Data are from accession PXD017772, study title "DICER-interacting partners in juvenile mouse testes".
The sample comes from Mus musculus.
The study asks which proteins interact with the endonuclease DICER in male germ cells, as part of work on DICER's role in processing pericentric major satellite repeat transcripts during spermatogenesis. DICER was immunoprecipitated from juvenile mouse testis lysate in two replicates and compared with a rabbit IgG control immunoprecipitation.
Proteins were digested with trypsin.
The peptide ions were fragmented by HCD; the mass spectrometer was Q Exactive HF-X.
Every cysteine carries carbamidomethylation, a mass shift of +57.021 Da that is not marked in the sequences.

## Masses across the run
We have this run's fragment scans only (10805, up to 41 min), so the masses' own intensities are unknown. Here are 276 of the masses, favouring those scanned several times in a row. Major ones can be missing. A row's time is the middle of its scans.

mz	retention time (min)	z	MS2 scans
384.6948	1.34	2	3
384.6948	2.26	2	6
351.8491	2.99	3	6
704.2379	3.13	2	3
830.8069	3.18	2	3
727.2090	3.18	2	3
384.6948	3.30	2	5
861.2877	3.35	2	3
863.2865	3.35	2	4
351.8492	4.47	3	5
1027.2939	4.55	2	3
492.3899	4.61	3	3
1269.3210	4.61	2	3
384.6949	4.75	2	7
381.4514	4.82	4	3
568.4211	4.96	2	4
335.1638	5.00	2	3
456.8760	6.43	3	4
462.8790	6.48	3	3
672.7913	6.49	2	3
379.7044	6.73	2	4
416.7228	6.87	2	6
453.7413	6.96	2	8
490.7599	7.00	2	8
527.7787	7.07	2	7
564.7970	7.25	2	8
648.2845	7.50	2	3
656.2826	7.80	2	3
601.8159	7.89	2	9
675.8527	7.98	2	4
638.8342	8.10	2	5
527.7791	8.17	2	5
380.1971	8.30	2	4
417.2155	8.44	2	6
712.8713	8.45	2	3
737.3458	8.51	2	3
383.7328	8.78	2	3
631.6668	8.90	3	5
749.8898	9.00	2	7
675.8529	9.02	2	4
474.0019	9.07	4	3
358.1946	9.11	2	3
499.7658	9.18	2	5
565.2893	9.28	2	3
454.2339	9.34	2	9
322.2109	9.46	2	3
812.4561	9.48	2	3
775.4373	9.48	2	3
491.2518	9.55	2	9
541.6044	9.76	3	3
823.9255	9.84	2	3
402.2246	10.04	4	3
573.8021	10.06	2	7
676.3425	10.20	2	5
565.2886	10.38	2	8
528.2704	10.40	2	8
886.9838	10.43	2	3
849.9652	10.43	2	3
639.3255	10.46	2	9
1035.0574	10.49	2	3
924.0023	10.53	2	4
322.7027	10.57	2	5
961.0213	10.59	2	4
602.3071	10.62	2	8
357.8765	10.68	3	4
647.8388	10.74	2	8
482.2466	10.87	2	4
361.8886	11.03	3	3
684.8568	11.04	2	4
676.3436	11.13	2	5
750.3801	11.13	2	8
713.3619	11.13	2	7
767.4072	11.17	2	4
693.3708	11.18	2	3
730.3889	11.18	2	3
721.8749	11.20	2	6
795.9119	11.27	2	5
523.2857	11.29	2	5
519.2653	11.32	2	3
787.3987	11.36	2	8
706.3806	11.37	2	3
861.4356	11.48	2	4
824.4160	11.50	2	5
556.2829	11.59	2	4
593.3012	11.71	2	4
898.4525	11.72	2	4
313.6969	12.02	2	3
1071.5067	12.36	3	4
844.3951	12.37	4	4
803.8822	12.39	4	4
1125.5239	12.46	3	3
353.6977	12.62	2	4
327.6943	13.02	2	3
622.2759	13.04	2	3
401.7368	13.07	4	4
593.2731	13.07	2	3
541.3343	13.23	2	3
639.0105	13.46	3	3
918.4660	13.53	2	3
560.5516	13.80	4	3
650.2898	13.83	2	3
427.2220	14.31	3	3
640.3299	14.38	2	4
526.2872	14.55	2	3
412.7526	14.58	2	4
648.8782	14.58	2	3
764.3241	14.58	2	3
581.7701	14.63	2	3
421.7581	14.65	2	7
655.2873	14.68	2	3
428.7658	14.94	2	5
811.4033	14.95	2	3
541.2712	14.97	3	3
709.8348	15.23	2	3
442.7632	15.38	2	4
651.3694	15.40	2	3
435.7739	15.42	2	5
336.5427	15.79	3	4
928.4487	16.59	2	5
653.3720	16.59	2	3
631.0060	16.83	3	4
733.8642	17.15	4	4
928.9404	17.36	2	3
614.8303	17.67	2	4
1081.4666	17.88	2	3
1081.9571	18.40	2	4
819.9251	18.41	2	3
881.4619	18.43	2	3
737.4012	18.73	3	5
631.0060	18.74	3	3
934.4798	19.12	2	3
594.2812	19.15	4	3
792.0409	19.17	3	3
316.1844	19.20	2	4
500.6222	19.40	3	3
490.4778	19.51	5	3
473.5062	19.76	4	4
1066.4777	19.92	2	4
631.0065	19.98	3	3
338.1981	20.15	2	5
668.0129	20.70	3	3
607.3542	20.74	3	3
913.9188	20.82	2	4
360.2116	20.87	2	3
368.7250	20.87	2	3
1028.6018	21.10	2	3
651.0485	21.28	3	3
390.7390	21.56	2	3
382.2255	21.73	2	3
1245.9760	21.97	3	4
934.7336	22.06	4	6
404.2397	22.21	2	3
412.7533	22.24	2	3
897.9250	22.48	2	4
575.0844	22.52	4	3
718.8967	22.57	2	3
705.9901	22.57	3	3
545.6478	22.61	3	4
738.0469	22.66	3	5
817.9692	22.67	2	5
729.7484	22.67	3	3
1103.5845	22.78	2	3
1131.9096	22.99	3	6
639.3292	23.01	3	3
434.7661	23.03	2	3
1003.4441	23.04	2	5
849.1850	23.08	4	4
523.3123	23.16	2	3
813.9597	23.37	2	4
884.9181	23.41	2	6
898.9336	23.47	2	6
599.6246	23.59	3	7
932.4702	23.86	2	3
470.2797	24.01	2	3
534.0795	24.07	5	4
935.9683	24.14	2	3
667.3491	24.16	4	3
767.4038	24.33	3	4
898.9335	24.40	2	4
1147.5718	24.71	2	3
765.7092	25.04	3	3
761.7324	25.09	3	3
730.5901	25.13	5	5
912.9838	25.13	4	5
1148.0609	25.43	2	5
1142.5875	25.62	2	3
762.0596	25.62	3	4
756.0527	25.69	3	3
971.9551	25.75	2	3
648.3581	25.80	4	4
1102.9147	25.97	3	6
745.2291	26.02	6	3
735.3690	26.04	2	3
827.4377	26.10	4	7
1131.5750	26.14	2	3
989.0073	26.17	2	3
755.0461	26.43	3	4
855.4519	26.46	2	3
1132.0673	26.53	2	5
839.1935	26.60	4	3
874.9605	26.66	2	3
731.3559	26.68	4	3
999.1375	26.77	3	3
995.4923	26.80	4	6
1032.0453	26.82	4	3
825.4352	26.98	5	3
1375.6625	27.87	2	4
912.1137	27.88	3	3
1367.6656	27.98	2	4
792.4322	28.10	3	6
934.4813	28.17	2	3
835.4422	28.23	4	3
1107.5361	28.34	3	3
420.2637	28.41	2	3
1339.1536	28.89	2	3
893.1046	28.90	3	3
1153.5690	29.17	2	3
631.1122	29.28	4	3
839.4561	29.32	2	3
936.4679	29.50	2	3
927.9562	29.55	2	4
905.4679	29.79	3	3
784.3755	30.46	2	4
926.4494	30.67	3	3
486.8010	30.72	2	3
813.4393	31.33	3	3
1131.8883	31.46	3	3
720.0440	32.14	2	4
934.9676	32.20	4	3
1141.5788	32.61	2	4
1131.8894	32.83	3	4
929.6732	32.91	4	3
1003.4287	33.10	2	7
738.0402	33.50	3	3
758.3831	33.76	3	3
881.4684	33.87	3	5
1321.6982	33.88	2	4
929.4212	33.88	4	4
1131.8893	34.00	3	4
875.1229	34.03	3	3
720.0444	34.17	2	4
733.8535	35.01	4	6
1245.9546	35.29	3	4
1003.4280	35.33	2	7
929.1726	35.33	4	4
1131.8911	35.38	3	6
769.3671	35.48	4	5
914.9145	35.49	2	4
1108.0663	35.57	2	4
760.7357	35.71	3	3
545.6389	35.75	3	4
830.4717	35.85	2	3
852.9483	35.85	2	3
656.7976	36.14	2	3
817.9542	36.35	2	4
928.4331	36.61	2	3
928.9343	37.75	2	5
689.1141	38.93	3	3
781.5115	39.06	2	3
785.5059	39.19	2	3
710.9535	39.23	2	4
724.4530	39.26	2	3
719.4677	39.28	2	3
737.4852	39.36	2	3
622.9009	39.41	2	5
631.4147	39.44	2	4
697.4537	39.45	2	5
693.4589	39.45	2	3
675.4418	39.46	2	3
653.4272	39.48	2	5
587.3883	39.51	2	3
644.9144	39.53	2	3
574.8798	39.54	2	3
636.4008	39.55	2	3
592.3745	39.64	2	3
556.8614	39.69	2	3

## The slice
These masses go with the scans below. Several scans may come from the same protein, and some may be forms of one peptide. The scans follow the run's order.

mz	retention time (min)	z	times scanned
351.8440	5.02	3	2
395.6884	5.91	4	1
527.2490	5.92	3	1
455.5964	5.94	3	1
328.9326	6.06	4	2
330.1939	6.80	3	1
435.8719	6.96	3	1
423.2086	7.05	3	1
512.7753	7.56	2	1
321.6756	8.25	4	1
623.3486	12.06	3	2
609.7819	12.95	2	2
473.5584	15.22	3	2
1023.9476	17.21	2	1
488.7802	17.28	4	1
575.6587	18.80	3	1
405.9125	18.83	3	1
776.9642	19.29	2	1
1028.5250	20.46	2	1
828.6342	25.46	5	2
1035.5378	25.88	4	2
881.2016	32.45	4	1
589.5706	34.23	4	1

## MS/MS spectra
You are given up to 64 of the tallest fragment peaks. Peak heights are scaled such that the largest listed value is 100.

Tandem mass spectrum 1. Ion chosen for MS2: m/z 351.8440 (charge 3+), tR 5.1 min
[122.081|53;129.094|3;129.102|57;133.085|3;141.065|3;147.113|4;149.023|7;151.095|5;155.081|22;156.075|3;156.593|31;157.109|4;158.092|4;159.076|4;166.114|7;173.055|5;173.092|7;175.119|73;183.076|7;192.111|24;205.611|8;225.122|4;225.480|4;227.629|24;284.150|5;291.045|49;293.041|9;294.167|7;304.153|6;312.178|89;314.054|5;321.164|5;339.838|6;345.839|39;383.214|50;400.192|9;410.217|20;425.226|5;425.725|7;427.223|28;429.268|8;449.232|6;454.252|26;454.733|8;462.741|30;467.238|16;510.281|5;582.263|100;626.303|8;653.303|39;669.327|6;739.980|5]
Labelled peaks:
175.119 y1
312.178 y2
156.593 y2^2
383.214 y3
192.111 y3^2
454.252 y4
227.629 y4^2
626.303 y6
427.223 y8^2
462.741 y9^2
157.109 y1-H2O
158.092 y1-NH3
294.167 y2-H2O
183.076 b2-H2O
410.217 b4-H2O
205.611 b4-H2O^2
467.238 b5-H2O
582.263 b6-H2O
653.303 b7-H2O
173.092 a2
345.839 precursor-H2O^3
173.055 internal GD
400.192 internal ARGD
Assignment: EAARGDAAHR
ID confidence: 99%
From: RISC-loading complex subunit TARBP2 (Tarbp2, P97473)

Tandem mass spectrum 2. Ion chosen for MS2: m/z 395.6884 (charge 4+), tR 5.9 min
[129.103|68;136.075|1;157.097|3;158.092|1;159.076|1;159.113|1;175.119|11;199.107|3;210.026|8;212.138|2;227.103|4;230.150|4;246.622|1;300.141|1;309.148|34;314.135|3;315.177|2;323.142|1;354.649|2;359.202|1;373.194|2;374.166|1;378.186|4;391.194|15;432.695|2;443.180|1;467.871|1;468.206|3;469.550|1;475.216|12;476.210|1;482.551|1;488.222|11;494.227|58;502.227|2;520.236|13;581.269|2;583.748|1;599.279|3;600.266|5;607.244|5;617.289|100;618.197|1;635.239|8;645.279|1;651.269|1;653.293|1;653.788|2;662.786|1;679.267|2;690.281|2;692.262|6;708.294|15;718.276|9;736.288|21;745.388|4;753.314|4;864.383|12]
Labelled peaks:
175.119 y1
391.194 y3
520.236 y4
617.289 y5
309.148 y5^2
745.388 y6
373.194 y6^2
583.748 y9^2
475.216 y11^3
494.227 y12^3
157.097 b2
158.092 y1-NH3
374.166 y3-NH3
502.227 y4-H2O
599.279 y5-H2O
600.266 y5-NH3
300.141 y5-H2O^2
653.293 y10-NH3^2
129.103 a2
230.150 a3
159.076 internal GT
199.107 internal PE-CO
227.103 internal PE
314.135 internal PES
315.177 internal GTR
443.180 internal PESE
Assignment: VGTRCCTKPESER
ID confidence: 99%
From: Albumin (ALB, P02769, Bos taurus), a common contaminant

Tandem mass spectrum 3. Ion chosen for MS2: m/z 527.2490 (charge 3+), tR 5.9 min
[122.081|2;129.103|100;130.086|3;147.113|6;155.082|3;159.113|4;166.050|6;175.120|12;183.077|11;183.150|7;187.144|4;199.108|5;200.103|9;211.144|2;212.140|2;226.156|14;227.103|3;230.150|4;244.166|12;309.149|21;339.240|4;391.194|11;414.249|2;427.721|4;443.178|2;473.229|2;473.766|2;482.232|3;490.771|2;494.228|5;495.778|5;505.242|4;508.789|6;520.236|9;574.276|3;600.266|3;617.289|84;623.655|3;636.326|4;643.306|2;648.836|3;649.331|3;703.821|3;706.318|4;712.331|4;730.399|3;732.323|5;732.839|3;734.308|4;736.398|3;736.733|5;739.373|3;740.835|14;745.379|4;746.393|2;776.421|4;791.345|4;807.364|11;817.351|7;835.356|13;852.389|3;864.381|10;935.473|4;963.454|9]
The same neutral mass as scan 2, at another charge and at about the same time. Shared peaks include scan 2's y1, y3, y4, y5, y5^2, y6 and y12^3.
Labelled peaks:
175.120 y1
391.194 y3
520.236 y4
617.289 y5
309.149 y5^2
745.379 y6
712.331 y11^2
740.835 y12^2
494.228 y12^3
414.249 b4
574.276 b5
734.308 b6
835.356 b7
963.454 b8
482.232 b8^2
600.266 y5-NH3
703.821 y11-NH3^2
732.323 y12-NH3^2
817.351 b7-H2O
473.229 b8-H2O^2
129.103 a2
230.150 a3
706.318 a6
807.364 a7
199.108 internal PE-CO
226.156 internal KP
227.103 internal PE
443.178 internal PESE
Assignment: VGTRCCTKPESER
ID confidence: 99%
From: Albumin (ALB, P02769, Bos taurus), a common contaminant

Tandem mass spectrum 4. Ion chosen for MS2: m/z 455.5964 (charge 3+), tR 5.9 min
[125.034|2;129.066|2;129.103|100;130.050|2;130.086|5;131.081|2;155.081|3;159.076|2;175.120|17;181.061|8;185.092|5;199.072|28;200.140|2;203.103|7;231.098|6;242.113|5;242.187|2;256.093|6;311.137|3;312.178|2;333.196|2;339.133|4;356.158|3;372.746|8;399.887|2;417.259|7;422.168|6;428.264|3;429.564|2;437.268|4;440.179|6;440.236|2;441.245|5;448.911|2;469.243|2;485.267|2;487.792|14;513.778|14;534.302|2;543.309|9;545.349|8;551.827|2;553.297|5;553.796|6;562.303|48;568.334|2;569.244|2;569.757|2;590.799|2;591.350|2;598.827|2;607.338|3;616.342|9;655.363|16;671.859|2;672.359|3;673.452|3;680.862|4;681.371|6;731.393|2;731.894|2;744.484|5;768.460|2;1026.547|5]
Labelled peaks:
175.120 y1
312.178 y2
440.236 y3
568.334 y4
655.363 y5
768.460 y6
485.267 y8^2
1026.547 y9
513.778 y9^2
562.303 y10^2
242.187 b2
553.297 y10-H2O^2
553.796 y10-NH3^2
242.113 internal PGS
356.158 internal PGSN
469.243 internal PGSNI
Assignment: IKPGSNISKQHR
ID confidence: 99%
From: Putative helicase MOV-10 (Mov10, P23249)

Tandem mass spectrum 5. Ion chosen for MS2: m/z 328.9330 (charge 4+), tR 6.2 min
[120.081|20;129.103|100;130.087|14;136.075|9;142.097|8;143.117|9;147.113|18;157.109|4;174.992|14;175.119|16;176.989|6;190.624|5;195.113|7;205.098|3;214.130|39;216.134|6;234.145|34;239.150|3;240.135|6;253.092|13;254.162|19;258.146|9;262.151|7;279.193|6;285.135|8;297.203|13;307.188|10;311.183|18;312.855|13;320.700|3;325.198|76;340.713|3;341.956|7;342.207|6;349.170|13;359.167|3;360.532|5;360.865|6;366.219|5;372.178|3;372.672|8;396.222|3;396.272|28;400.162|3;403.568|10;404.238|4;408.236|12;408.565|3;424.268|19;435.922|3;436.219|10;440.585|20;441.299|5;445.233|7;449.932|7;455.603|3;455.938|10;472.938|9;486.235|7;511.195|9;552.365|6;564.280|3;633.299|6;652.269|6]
Labelled peaks:
147.113 y1
234.145 y2
349.170 y3
486.235 y4
633.299 y5
445.233 y7^2
254.162 b2
325.198 b3
424.268 b4
552.365 b5
340.713 b6^2
360.532 b9^3
129.103 y1-H2O
130.087 y1-NH3
216.134 y2-H2O
372.178 y6-H2O^2
372.672 y6-NH3^2
436.219 y7-H2O^2
307.188 b3-H2O
297.203 a3
396.272 a4
400.162 internal FHD
120.081 imm. F
360.865 b9^3 13C
Assignment: RPAVKQFHDSK
ID confidence: 99%
From: Large ribosomal subunit protein eL20 (Rpl18a, P62717)

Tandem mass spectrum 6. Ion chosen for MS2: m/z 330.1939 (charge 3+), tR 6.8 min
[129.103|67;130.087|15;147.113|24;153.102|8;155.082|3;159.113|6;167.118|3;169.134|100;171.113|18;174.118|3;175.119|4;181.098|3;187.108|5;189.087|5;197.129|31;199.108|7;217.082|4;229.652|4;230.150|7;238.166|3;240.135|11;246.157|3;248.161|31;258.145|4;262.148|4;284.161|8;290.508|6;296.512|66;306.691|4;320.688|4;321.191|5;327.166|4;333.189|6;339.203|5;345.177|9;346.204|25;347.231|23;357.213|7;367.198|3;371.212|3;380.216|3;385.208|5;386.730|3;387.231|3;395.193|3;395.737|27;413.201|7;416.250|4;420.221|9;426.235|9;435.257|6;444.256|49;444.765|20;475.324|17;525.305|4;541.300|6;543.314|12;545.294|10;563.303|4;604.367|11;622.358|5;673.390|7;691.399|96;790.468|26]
Labelled peaks:
147.113 y1
248.161 y2
347.231 y3
174.118 y3^2
475.324 y4
238.166 y4^2
604.367 y5
691.399 y6
346.204 y6^2
790.468 y7
395.737 y7^2
296.512 y8^3
199.108 b2
385.208 b4
371.212 b7^2
129.103 y1-H2O
130.087 y1-NH3
230.150 y2-H2O
229.652 y4-NH3^2
673.390 y6-H2O
386.730 y7-H2O^2
435.257 y8-H2O^2
181.098 b2-H2O
367.198 b4-H2O
171.113 a2
357.213 a4
159.113 internal VS-CO
169.134 internal PV-CO
187.108 internal VS
189.087 internal SE-CO
197.129 internal PV
217.082 internal SE
240.135 internal EK-H2O
258.145 internal EK
284.161 internal PVS
327.166 internal SEK-H2O
345.177 internal SEK
413.201 internal PVSE
541.300 internal PVSEK
Assignment: TPVSEKVTK
ID confidence: 99%
From: Albumin (ALB, P02769, Bos taurus), a common contaminant

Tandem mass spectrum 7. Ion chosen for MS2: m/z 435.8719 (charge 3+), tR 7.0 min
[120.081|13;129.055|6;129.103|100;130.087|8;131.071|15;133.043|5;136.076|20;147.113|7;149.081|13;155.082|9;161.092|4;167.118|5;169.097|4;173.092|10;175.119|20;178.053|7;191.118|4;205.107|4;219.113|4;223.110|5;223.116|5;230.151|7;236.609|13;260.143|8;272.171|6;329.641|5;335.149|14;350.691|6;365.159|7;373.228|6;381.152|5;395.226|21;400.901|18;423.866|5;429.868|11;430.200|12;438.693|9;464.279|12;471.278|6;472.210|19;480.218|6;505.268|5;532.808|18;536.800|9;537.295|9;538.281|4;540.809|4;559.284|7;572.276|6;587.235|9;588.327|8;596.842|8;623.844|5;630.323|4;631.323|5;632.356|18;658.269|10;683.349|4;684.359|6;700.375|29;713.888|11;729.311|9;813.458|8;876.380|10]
Labelled peaks:
175.119 y1
335.149 y2
472.210 y3
236.609 y3^2
587.235 y4
658.269 y5
329.641 y5^2
729.311 y6
365.159 y6^2
876.380 y7
438.693 y7^2
559.284 b5-H2O
630.323 b6-H2O
173.092 a2
429.868 precursor-H2O^3
430.200 precursor-NH3^3
120.081 imm. F
133.043 imm. C(cam)
Assignment: EATKFAADHCR
ID confidence: 99%
From: Pyruvate dehydrogenase E1 component subunit alpha, testis-specific form, mitochondrial (Pdha2, P35487)

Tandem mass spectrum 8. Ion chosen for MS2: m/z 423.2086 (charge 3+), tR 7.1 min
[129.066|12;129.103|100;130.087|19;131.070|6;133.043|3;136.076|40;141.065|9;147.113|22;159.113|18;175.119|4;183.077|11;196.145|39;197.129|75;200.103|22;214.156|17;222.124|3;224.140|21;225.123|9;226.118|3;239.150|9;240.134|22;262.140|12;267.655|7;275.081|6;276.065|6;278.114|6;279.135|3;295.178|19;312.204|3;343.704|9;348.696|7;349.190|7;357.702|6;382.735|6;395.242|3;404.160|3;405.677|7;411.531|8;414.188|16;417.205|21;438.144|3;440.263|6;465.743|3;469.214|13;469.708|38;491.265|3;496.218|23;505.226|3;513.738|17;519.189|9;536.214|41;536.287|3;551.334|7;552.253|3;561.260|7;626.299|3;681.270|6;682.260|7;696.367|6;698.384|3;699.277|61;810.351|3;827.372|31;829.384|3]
Labelled peaks:
147.113 y1
262.140 y2
536.214 y4
699.277 y5
827.372 y6
414.188 y6^2
513.738 y8^2
561.260 b9^2
129.103 y1-H2O
130.087 y1-NH3
404.160 y3-H2O
519.189 y4-NH3
681.270 y5-H2O
810.351 y6-NH3
405.677 y6-NH3^2
469.214 y7-H2O^2
469.708 y7-NH3^2
505.226 y8-NH3^2
224.140 b2-H2O
225.123 b2-NH3
295.178 b3-H2O
551.334 b5-H2O
357.702 b6-H2O^2
552.253 b9-H2O^2
214.156 a2
417.205 precursor-H2O^3
200.103 internal AQ
275.081 internal NC
276.065 internal CD
278.114 internal YN
438.144 internal YNC
491.265 internal AQKY
133.043 imm. C(cam)
136.076 imm. Y
Assignment: QLAQKYNCDK
ID confidence: 99%
From: Ubiquitin-ribosomal protein eL40 fusion protein (Uba52, P62984)

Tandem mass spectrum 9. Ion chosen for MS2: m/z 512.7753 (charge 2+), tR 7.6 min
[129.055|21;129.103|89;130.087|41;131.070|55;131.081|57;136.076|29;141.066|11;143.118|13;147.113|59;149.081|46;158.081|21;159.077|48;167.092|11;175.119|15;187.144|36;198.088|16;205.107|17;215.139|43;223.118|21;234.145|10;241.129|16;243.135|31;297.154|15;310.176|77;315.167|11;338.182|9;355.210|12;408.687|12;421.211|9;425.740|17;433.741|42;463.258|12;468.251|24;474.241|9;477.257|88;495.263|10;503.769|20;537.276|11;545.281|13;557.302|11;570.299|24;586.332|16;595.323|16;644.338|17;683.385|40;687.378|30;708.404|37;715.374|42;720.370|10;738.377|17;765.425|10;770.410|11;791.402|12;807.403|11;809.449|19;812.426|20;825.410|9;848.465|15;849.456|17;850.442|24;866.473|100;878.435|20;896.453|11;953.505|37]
Labelled peaks:
147.113 y1
310.176 y2
595.323 y4
708.404 y5
809.449 y6
866.473 y7
433.741 y7^2
953.505 y8
477.257 y8^2
159.077 b2
586.332 b6
715.374 b7
878.435 b8
129.103 y1-H2O
130.087 y1-NH3
421.211 y3-H2O
848.465 y7-H2O
468.251 y8-H2O^2
141.066 b2-H2O
198.088 b3-H2O
131.081 a2
687.378 a7
850.442 a8
503.769 precursor-H2O^2
187.144 internal TL-CO
215.139 internal TL
136.076 imm. Y
Assignment: ASGTLREYK
ID confidence: 99%
From: Large ribosomal subunit protein eL20 (Rpl18a, P62717)

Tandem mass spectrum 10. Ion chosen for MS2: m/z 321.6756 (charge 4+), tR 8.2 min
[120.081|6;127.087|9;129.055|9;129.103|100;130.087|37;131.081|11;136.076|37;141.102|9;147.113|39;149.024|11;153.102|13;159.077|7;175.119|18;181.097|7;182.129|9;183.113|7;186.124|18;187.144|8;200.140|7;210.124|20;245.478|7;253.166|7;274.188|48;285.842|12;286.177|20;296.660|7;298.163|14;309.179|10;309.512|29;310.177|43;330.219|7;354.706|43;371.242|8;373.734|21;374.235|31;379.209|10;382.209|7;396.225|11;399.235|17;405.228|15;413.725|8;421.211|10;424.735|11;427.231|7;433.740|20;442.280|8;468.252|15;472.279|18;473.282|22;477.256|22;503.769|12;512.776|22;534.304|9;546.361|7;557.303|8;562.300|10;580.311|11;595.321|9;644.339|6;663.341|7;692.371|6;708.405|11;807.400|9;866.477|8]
Against scan 9, this peptide measures about 259.14 Da heavier. Shared peaks include scan 9's y1, y2, y4, y5, y7, y7^2 and y8^2.
Labelled peaks:
147.113 y1
310.177 y2
595.321 y4
298.163 y4^2
708.405 y5
354.706 y5^2
405.228 y6^2
866.477 y7
433.740 y7^2
477.256 y8^2
512.776 y9^2
129.103 y1-H2O
130.087 y1-NH3
421.211 y3-H2O
396.225 y6-H2O^2
424.735 y7-H2O^2
468.252 y8-H2O^2
503.769 y9-H2O^2
371.242 internal TLR
399.235 internal LRE
562.300 internal LREY
136.076 imm. Y
Assignment: MKASGTLREYK
ID confidence: 99%
From: Large ribosomal subunit protein eL20 (Rpl18a, P62717)

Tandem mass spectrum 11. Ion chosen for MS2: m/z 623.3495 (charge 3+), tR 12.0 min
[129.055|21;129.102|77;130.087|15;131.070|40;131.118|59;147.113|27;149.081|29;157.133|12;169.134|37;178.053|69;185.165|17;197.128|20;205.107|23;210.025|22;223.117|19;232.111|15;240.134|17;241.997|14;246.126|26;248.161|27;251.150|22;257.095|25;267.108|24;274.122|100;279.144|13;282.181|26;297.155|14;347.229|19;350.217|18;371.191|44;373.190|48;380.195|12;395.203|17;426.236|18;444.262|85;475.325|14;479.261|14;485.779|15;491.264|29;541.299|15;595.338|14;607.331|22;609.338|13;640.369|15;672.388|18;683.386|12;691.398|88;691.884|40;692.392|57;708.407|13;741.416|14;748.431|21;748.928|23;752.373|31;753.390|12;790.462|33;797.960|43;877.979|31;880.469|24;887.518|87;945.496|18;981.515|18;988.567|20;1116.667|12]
Against scan 6, this peptide measures about 879.47 Da heavier. The peaks in common include scan 6's y1, y2, y3, y4, y6 and y7.
Labelled peaks:
147.113 y1
248.161 y2
347.229 y3
475.325 y4
691.398 y6
790.462 y7
887.518 y8
444.262 y8^2
988.567 y9
1116.667 y10
691.884 y12^2
748.431 y13^2
797.960 y14^2
877.979 y15^2
274.122 b2
373.190 b3
752.373 b6
880.469 b7
981.515 b8
491.264 b8^2
129.102 y1-H2O
130.087 y1-NH3
485.779 y9-H2O^2
246.126 a2
169.134 internal PV-CO
197.128 internal PV
251.150 internal LH
267.108 internal HE
350.217 internal VLH
380.195 internal LHE
395.203 internal HEK
479.261 internal VLHE
541.299 internal PVSEK
640.369 internal PVSEKV
692.392 y12^2 13C
748.928 y13^2 13C
Assignment: LCVLHEKTPVSEKVTK
ID confidence: 99%
From: Albumin (ALB, P02769, Bos taurus), a common contaminant

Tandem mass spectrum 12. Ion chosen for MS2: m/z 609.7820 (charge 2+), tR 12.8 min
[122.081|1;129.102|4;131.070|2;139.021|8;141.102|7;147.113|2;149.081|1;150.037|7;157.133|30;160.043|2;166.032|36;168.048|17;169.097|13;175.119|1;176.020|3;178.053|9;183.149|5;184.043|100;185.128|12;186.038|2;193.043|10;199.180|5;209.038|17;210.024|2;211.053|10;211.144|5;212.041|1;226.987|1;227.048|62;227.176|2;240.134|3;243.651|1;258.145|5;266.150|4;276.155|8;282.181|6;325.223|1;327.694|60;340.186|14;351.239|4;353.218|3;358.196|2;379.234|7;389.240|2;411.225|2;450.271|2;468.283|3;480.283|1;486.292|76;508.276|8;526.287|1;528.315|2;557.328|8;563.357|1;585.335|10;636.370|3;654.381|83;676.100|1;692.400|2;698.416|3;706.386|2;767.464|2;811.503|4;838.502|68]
Labelled peaks: -
Assignment: no reliable match

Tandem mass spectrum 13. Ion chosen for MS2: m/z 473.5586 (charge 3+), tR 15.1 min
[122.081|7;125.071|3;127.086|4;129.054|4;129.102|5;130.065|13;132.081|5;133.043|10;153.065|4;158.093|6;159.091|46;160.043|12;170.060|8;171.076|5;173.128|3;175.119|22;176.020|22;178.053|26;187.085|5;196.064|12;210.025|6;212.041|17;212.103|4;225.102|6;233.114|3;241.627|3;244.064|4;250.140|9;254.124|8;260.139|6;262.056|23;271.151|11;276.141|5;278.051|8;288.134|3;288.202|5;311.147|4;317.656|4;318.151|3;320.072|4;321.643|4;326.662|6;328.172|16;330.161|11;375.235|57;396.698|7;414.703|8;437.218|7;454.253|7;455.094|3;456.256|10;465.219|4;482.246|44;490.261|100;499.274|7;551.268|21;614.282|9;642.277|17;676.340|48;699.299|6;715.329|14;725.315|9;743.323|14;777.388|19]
Labelled peaks:
175.119 y1
288.202 y2
375.235 y3
490.261 y4
676.340 y5
777.388 y6
271.151 b2
328.172 b3
482.246 b5
241.627 b5^2
642.277 b6
321.643 b6^2
743.323 b7
158.093 y1-NH3
330.161 y5-NH3^2
254.124 b2-NH3
311.147 b3-NH3
465.219 b5-NH3
233.114 b5-NH3^2
725.315 b7-H2O
454.253 a5
614.282 a6
715.329 a7
212.103 internal GPG
260.139 internal TW-CO
288.134 internal TW
133.043 imm. C(cam)
159.091 imm. W
Assignment: NRGPGCTWDSLR
ID confidence: 99%
From: RISC-loading complex subunit TARBP2 (Tarbp2, P97473)

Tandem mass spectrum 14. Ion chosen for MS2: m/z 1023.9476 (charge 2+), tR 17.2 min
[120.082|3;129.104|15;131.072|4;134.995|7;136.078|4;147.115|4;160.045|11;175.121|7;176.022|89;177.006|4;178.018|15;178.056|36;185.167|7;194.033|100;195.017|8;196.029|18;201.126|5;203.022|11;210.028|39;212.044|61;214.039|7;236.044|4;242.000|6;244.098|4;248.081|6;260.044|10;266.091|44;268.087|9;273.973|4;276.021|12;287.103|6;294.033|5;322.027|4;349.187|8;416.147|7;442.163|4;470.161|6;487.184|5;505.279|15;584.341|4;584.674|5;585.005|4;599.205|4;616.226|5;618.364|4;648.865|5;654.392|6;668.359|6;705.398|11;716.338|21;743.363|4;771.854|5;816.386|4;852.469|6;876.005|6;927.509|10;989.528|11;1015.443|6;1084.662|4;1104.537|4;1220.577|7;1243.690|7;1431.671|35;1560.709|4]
Labelled peaks:
175.121 y1
349.187 y3
505.279 y5
618.364 y6
705.398 y7
852.469 y8
989.528 y9
1431.671 y13
716.338 y13^2
1560.709 y14
816.386 y15^2
287.103 b3
416.147 b4
487.184 b5
616.226 b6
771.854 y14-H2O^2
470.161 b5-NH3
599.205 b6-NH3
1015.443 precursor-NH3^2
120.082 imm. F
Assignment: DGNEAEPDDDHFSIGVSSR
ID confidence: 90%
From: RISC-loading complex subunit TARBP2 (Tarbp2, P97473)

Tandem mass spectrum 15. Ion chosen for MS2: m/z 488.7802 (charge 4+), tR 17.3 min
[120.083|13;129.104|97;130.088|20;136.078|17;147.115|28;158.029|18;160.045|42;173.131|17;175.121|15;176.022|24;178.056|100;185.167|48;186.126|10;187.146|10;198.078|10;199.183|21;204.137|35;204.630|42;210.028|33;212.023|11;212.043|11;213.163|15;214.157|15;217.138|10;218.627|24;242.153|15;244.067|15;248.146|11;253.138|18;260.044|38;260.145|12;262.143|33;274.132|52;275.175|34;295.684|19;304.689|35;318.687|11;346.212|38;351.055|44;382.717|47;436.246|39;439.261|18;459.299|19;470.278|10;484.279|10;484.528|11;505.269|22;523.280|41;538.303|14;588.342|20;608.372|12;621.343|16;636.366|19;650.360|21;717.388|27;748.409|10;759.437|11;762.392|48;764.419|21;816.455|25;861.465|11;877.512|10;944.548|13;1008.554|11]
Labelled peaks:
147.115 y1
204.137 y2
275.175 y3
346.212 y4
459.299 y5
588.342 y6
717.388 y7
816.455 y8
944.548 y9
538.303 y10^2
436.246 b4
218.627 b4^2
523.280 b5
262.143 b5^2
636.366 b6
318.687 b6^2
764.419 b7
382.717 b7^2
877.512 b8
439.261 b8^2
1008.554 b9
129.104 y1-H2O
130.088 y1-NH3
186.126 y2-H2O
650.360 y12-NH3^2
505.269 b5-H2O
253.138 b5-H2O^2
608.372 a6
484.279 precursor-H2O^4
484.528 precursor-NH3^4
Assignment: ARAHSIQIMKVEEIAAGK
ID confidence: 90%
From: Large ribosomal subunit protein eL20 (Rpl18a, P62717)

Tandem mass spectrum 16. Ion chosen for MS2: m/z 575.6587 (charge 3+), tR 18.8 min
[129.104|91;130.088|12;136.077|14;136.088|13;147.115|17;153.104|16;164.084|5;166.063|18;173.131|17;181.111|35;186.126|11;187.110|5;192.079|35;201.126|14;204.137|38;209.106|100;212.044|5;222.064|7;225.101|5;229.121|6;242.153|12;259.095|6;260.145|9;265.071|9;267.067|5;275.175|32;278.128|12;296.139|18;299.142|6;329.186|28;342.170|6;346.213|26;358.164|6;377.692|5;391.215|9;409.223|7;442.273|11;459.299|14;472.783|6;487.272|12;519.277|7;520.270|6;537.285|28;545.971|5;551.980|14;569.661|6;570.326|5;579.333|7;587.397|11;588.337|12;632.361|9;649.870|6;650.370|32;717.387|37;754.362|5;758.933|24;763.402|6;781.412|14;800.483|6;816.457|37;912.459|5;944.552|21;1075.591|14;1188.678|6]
Compared with scan 15, the neutral mass is about 227.14 Da lighter. Recurring here: scan 15's y1, y2, y3, y4, y5, y7, y8 and y9. Shifted by that mass: scan 15's b4 to 209.106 (b2 here), b5 to 296.139 (b3 here), b6 to 409.223 (b4 here), b7 to 537.285 (b5 here), b8 to 650.370 (b6 here).
Labelled peaks:
147.115 y1
204.137 y2
275.175 y3
346.213 y4
459.299 y5
717.387 y7
816.457 y8
944.552 y9
472.783 y9^2
1075.591 y10
1188.678 y11
758.933 y14^2
551.980 y15^3
209.106 b2
296.139 b3
409.223 b4
537.285 b5
650.370 b6
781.412 b7
129.104 y1-H2O
130.088 y1-NH3
186.126 y2-H2O
187.110 y2-NH3
329.186 y4-NH3
442.273 y5-NH3
570.326 y6-H2O
649.870 y12-H2O^2
278.128 b3-H2O
391.215 b4-H2O
519.277 b5-H2O
632.361 b6-H2O
763.402 b7-H2O
181.111 a2
173.131 internal SI-CO
201.126 internal SI
225.101 internal HS
229.121 internal VE
242.153 internal IQ
259.095 internal EE
260.145 internal MK
358.164 internal VEE
Assignment: AHSIQIMKVEEIAAGK
ID confidence: 90%
From: Large ribosomal subunit protein eL20 (Rpl18a, P62717)

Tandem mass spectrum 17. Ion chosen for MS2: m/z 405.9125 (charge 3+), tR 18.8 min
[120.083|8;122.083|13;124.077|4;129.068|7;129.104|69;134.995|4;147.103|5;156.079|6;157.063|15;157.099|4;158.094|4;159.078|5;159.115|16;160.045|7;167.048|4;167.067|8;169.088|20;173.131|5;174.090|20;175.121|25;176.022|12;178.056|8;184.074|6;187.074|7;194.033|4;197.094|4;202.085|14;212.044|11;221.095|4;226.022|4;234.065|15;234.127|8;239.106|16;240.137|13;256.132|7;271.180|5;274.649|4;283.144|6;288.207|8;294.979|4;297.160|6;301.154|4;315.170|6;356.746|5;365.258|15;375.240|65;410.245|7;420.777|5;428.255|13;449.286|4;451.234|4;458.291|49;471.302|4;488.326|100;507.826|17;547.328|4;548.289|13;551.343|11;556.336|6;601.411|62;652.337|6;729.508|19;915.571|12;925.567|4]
Labelled peaks:
175.121 y1
288.207 y2
375.240 y3
488.326 y4
601.411 y5
729.508 y6
365.258 y6^2
915.571 y8
458.291 y8^2
507.826 y9^2
551.343 y10^2
202.085 b2
301.154 b3
158.094 y1-NH3
271.180 y2-NH3
471.302 y4-NH3
356.746 y6-NH3^2
420.777 y7-H2O^2
449.286 y8-H2O^2
184.074 b2-H2O
283.144 b3-H2O
174.090 a2
129.104 internal VG-CO
157.099 internal VG
159.078 internal GE-CO
187.074 internal GE
297.160 internal GEK-H2O
315.170 internal GEK
428.255 internal GEKI
Assignment: NSVGEKILSLR
ID confidence: 90%
From: RISC-loading complex subunit TARBP2 (Tarbp2, P97473)

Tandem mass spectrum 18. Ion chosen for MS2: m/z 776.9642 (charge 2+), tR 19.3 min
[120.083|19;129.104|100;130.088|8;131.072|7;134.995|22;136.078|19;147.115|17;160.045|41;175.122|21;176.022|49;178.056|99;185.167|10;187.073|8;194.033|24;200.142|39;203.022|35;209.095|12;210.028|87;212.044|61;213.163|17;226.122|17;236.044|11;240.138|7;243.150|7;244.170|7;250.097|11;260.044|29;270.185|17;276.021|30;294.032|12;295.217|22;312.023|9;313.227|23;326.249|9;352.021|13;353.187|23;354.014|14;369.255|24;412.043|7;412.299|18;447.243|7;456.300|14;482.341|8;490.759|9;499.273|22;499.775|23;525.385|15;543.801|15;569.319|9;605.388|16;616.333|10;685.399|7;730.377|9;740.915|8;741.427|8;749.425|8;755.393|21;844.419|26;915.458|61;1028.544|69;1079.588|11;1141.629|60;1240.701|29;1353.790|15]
Labelled peaks:
175.122 y1
456.300 y4
616.333 y5
730.377 y6
844.419 y7
915.458 y8
1028.544 y9
1141.629 y10
1240.701 y11
1353.790 y12
200.142 b2
313.227 b3
412.299 b4
525.385 b5
295.217 b3-H2O
326.249 internal LVI
Assignment: AKLVILANNCPALR
ID confidence: 90%
From: Large ribosomal subunit protein eL30 (Rpl30, P62889)

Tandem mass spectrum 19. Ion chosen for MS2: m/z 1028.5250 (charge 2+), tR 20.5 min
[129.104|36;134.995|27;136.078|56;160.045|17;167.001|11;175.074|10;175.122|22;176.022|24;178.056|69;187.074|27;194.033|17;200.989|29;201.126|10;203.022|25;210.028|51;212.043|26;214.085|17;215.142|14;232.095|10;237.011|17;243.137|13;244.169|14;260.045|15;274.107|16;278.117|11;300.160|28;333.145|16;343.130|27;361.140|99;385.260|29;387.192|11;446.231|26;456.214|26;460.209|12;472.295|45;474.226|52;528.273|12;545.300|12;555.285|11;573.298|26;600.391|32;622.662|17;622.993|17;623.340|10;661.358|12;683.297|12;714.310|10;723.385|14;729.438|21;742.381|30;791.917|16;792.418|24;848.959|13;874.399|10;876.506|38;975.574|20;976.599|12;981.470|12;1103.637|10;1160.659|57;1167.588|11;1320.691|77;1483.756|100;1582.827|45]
Labelled peaks:
175.122 y1
385.260 y3
472.295 y4
600.391 y5
729.438 y6
876.506 y7
975.574 y8
1103.637 y9
1160.659 y10
1320.691 y11
1483.756 y12
742.381 y12^2
1582.827 y13
791.917 y13^2
175.074 b2
232.095 b3
361.140 b4
474.226 b5
573.298 b6
214.085 b3-H2O
343.130 b4-H2O
456.214 b5-H2O
555.285 b6-H2O
333.145 a4
446.231 a5
545.300 a6
187.074 internal GE
215.142 internal EI-CO
243.137 internal EI
274.107 internal SGE
300.160 internal GEI
387.192 internal SGEI
136.078 imm. Y
792.418 y13^2 13C
Assignment: SSGEIVYCGQVFEKSPLR
ID confidence: 90%
From: Large ribosomal subunit protein eL20 (Rpl18a, P62717)

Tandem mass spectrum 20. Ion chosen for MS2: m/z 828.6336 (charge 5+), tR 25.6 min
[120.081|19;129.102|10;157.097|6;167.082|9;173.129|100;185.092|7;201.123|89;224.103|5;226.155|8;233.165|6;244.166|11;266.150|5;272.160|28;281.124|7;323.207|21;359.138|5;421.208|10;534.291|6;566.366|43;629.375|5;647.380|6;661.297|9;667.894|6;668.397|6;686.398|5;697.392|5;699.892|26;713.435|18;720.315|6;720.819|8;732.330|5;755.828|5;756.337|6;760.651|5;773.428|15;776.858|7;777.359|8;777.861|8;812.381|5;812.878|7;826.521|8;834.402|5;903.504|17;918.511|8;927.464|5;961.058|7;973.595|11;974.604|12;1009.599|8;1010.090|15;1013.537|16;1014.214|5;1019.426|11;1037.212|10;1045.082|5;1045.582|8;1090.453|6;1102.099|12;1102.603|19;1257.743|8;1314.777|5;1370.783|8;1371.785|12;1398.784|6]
Labelled peaks:
1398.784 y12
699.892 y12^2
773.428 y13^2
903.504 y15^2
1045.082 y18^2
1102.099 y20^2
201.123 b2
272.160 b3
834.402 y7-NH3
667.894 y12-CH4SO^2
173.129 a2
244.166 a3
157.097 internal PS-CO
167.082 internal PS-H2O
185.092 internal PS
226.155 internal KP
323.207 internal PPK
359.138 internal PTC
421.208 internal PPPE
534.291 internal PPPEL
647.380 internal PPPELL
661.297 internal PSTCSK
120.081 imm. F
668.397 y12-CH4SO^2 13C
1045.582 y18^2 13C
1102.603 y20^2 13C
Assignment: TVAPSTCSKPTCPPPELLGGPSVFIFPPKPKDTLM(ox)ISR
ID confidence: 60%
Other contenders: none of these 40%

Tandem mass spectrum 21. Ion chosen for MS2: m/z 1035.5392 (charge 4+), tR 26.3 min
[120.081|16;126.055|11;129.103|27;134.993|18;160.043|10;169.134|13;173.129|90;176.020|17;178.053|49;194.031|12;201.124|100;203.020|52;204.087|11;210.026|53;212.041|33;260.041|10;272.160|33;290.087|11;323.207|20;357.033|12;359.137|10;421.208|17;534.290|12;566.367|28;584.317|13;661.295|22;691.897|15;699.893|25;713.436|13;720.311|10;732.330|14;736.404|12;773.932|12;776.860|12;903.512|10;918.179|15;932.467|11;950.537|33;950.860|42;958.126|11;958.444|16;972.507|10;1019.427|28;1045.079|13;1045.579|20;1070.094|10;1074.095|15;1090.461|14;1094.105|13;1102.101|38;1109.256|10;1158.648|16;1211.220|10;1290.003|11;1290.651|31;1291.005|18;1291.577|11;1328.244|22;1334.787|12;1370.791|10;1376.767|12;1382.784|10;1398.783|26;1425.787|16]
Labelled peaks:
736.404 y6
1398.783 y12
699.893 y12^2
903.512 y15^2
1045.079 y18^2
1102.101 y20^2
1158.648 y21^2
1328.244 y24^2
1376.767 y25^2
918.179 y25^3
950.537 y26^3
1290.003 y35^3
201.124 b2
272.160 b3
932.467 b9
1334.787 y12-CH4SO
173.129 a2
323.207 internal PPK
359.137 internal PTC
421.208 internal PPPE
534.290 internal PPPEL
120.081 imm. F
1045.579 y18^2 13C
Assignment: TVAPSTCSKPTCPPPELLGGPSVFIFPPKPKDTLM(ox)ISR
ID confidence: 90%

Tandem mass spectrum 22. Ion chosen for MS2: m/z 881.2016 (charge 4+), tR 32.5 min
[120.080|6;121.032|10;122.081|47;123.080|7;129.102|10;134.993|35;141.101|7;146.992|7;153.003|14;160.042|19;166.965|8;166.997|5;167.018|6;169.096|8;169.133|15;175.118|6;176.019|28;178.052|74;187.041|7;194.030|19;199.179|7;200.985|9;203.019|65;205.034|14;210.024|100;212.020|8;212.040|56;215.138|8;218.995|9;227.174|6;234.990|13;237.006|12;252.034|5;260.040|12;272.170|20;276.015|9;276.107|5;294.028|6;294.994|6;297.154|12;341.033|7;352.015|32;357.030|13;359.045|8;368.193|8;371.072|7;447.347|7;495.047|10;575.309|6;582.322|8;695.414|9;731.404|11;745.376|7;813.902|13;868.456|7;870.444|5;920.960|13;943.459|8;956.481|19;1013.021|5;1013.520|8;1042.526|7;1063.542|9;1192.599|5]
Labelled peaks:
175.118 y1
575.309 y5
731.404 y7
868.456 y8
1042.526 y10
745.376 y14^2
813.902 y15^2
870.444 y16^2
920.960 y17^2
956.481 y18^2
1013.021 y19^2
1063.542 y20^2
1192.599 y22^2
169.096 b2
368.193 b4
582.322 b6
695.414 b7
141.101 a2
120.080 imm. F
1013.520 y19^2 13C
Assignment: APAQTIILNSEEETLATLHTAFQSSHGVLGTER
ID confidence: 99%
From: Zinc finger protein 335 (Znf335, A2A5K6)

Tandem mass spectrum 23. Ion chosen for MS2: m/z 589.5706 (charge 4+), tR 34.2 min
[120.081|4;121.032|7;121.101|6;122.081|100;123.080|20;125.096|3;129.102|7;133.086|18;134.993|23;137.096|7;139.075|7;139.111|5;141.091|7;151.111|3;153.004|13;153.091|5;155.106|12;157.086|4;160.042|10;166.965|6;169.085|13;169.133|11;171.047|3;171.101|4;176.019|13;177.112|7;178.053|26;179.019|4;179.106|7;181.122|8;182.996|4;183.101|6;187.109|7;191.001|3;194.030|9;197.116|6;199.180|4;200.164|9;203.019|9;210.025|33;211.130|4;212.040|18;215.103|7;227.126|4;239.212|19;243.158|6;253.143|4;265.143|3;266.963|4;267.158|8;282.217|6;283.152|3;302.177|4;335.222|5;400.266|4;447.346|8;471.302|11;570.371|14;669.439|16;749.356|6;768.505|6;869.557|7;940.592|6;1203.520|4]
Labelled peaks:
400.266 y3
471.302 y4
570.371 y5
669.439 y6
335.222 y6^2
768.505 y7
869.557 y8
940.592 y9
215.103 b2
187.109 a2
Assignment: VDGDALMKDVEEIATVVVAKPR
ID confidence: 90%
From: Protein LLP homolog (Llph, Q9D945)

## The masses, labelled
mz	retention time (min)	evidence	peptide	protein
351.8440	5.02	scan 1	EAARGDAAHR	Tarbp2
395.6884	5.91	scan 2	VGTRCCTKPESER	ALB of Bos taurus, a contaminant
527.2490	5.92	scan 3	VGTRCCTKPESER	ALB of Bos taurus, a contaminant
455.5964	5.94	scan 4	IKPGSNISKQHR	Mov10
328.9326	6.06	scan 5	RPAVKQFHDSK	Rpl18a
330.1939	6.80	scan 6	TPVSEKVTK	ALB of Bos taurus, a contaminant
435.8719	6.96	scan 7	EATKFAADHCR	Pdha2
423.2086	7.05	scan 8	QLAQKYNCDK	Uba52
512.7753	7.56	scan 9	ASGTLREYK	Rpl18a
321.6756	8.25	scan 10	MKASGTLREYK	Rpl18a
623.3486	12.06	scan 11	LCVLHEKTPVSEKVTK	ALB of Bos taurus, a contaminant
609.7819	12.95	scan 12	unassigned	-
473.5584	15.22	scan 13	NRGPGCTWDSLR	Tarbp2
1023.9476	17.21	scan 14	DGNEAEPDDDHFSIGVSSR	Tarbp2
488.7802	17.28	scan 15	ARAHSIQIMKVEEIAAGK	Rpl18a
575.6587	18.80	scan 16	AHSIQIMKVEEIAAGK	Rpl18a
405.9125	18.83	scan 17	NSVGEKILSLR	Tarbp2
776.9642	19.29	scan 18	AKLVILANNCPALR	Rpl30
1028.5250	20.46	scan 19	SSGEIVYCGQVFEKSPLR	Rpl18a
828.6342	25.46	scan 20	TVAPSTCSKPTCPPPELLGGPSVFIFPPKPKDTLM(ox)ISR (uncertain)	-
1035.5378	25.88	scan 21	TVAPSTCSKPTCPPPELLGGPSVFIFPPKPKDTLM(ox)ISR	-
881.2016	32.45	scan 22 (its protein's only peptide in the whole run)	APAQTIILNSEEETLATLHTAFQSSHGVLGTER	Znf335 (rests on one peptide)
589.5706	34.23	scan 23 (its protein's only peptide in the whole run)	VDGDALMKDVEEIATVVVAKPR	Llph (rests on one peptide)

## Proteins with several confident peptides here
- Scans 1, 13, 14 and 17: 4 peptides of RISC-loading complex subunit TARBP2 (Tarbp2, P97473). These scans cover residues 233-251, 257-279 and 344-353 of its 365 residues.
- Scans 2, 3, 6 and 11: 3 peptides of Albumin (ALB, P02769, Bos taurus), a common contaminant. These scans cover residues 456-468 and 483-498 of its 607 residues.
- Scans 5, 9, 10, 15, 16 and 19: 6 peptides of Large ribosomal subunit protein eL20 (Rpl18a, P62717). These scans cover residues 1-11, 57-74, 119-136 and 139-149 of its 176 residues.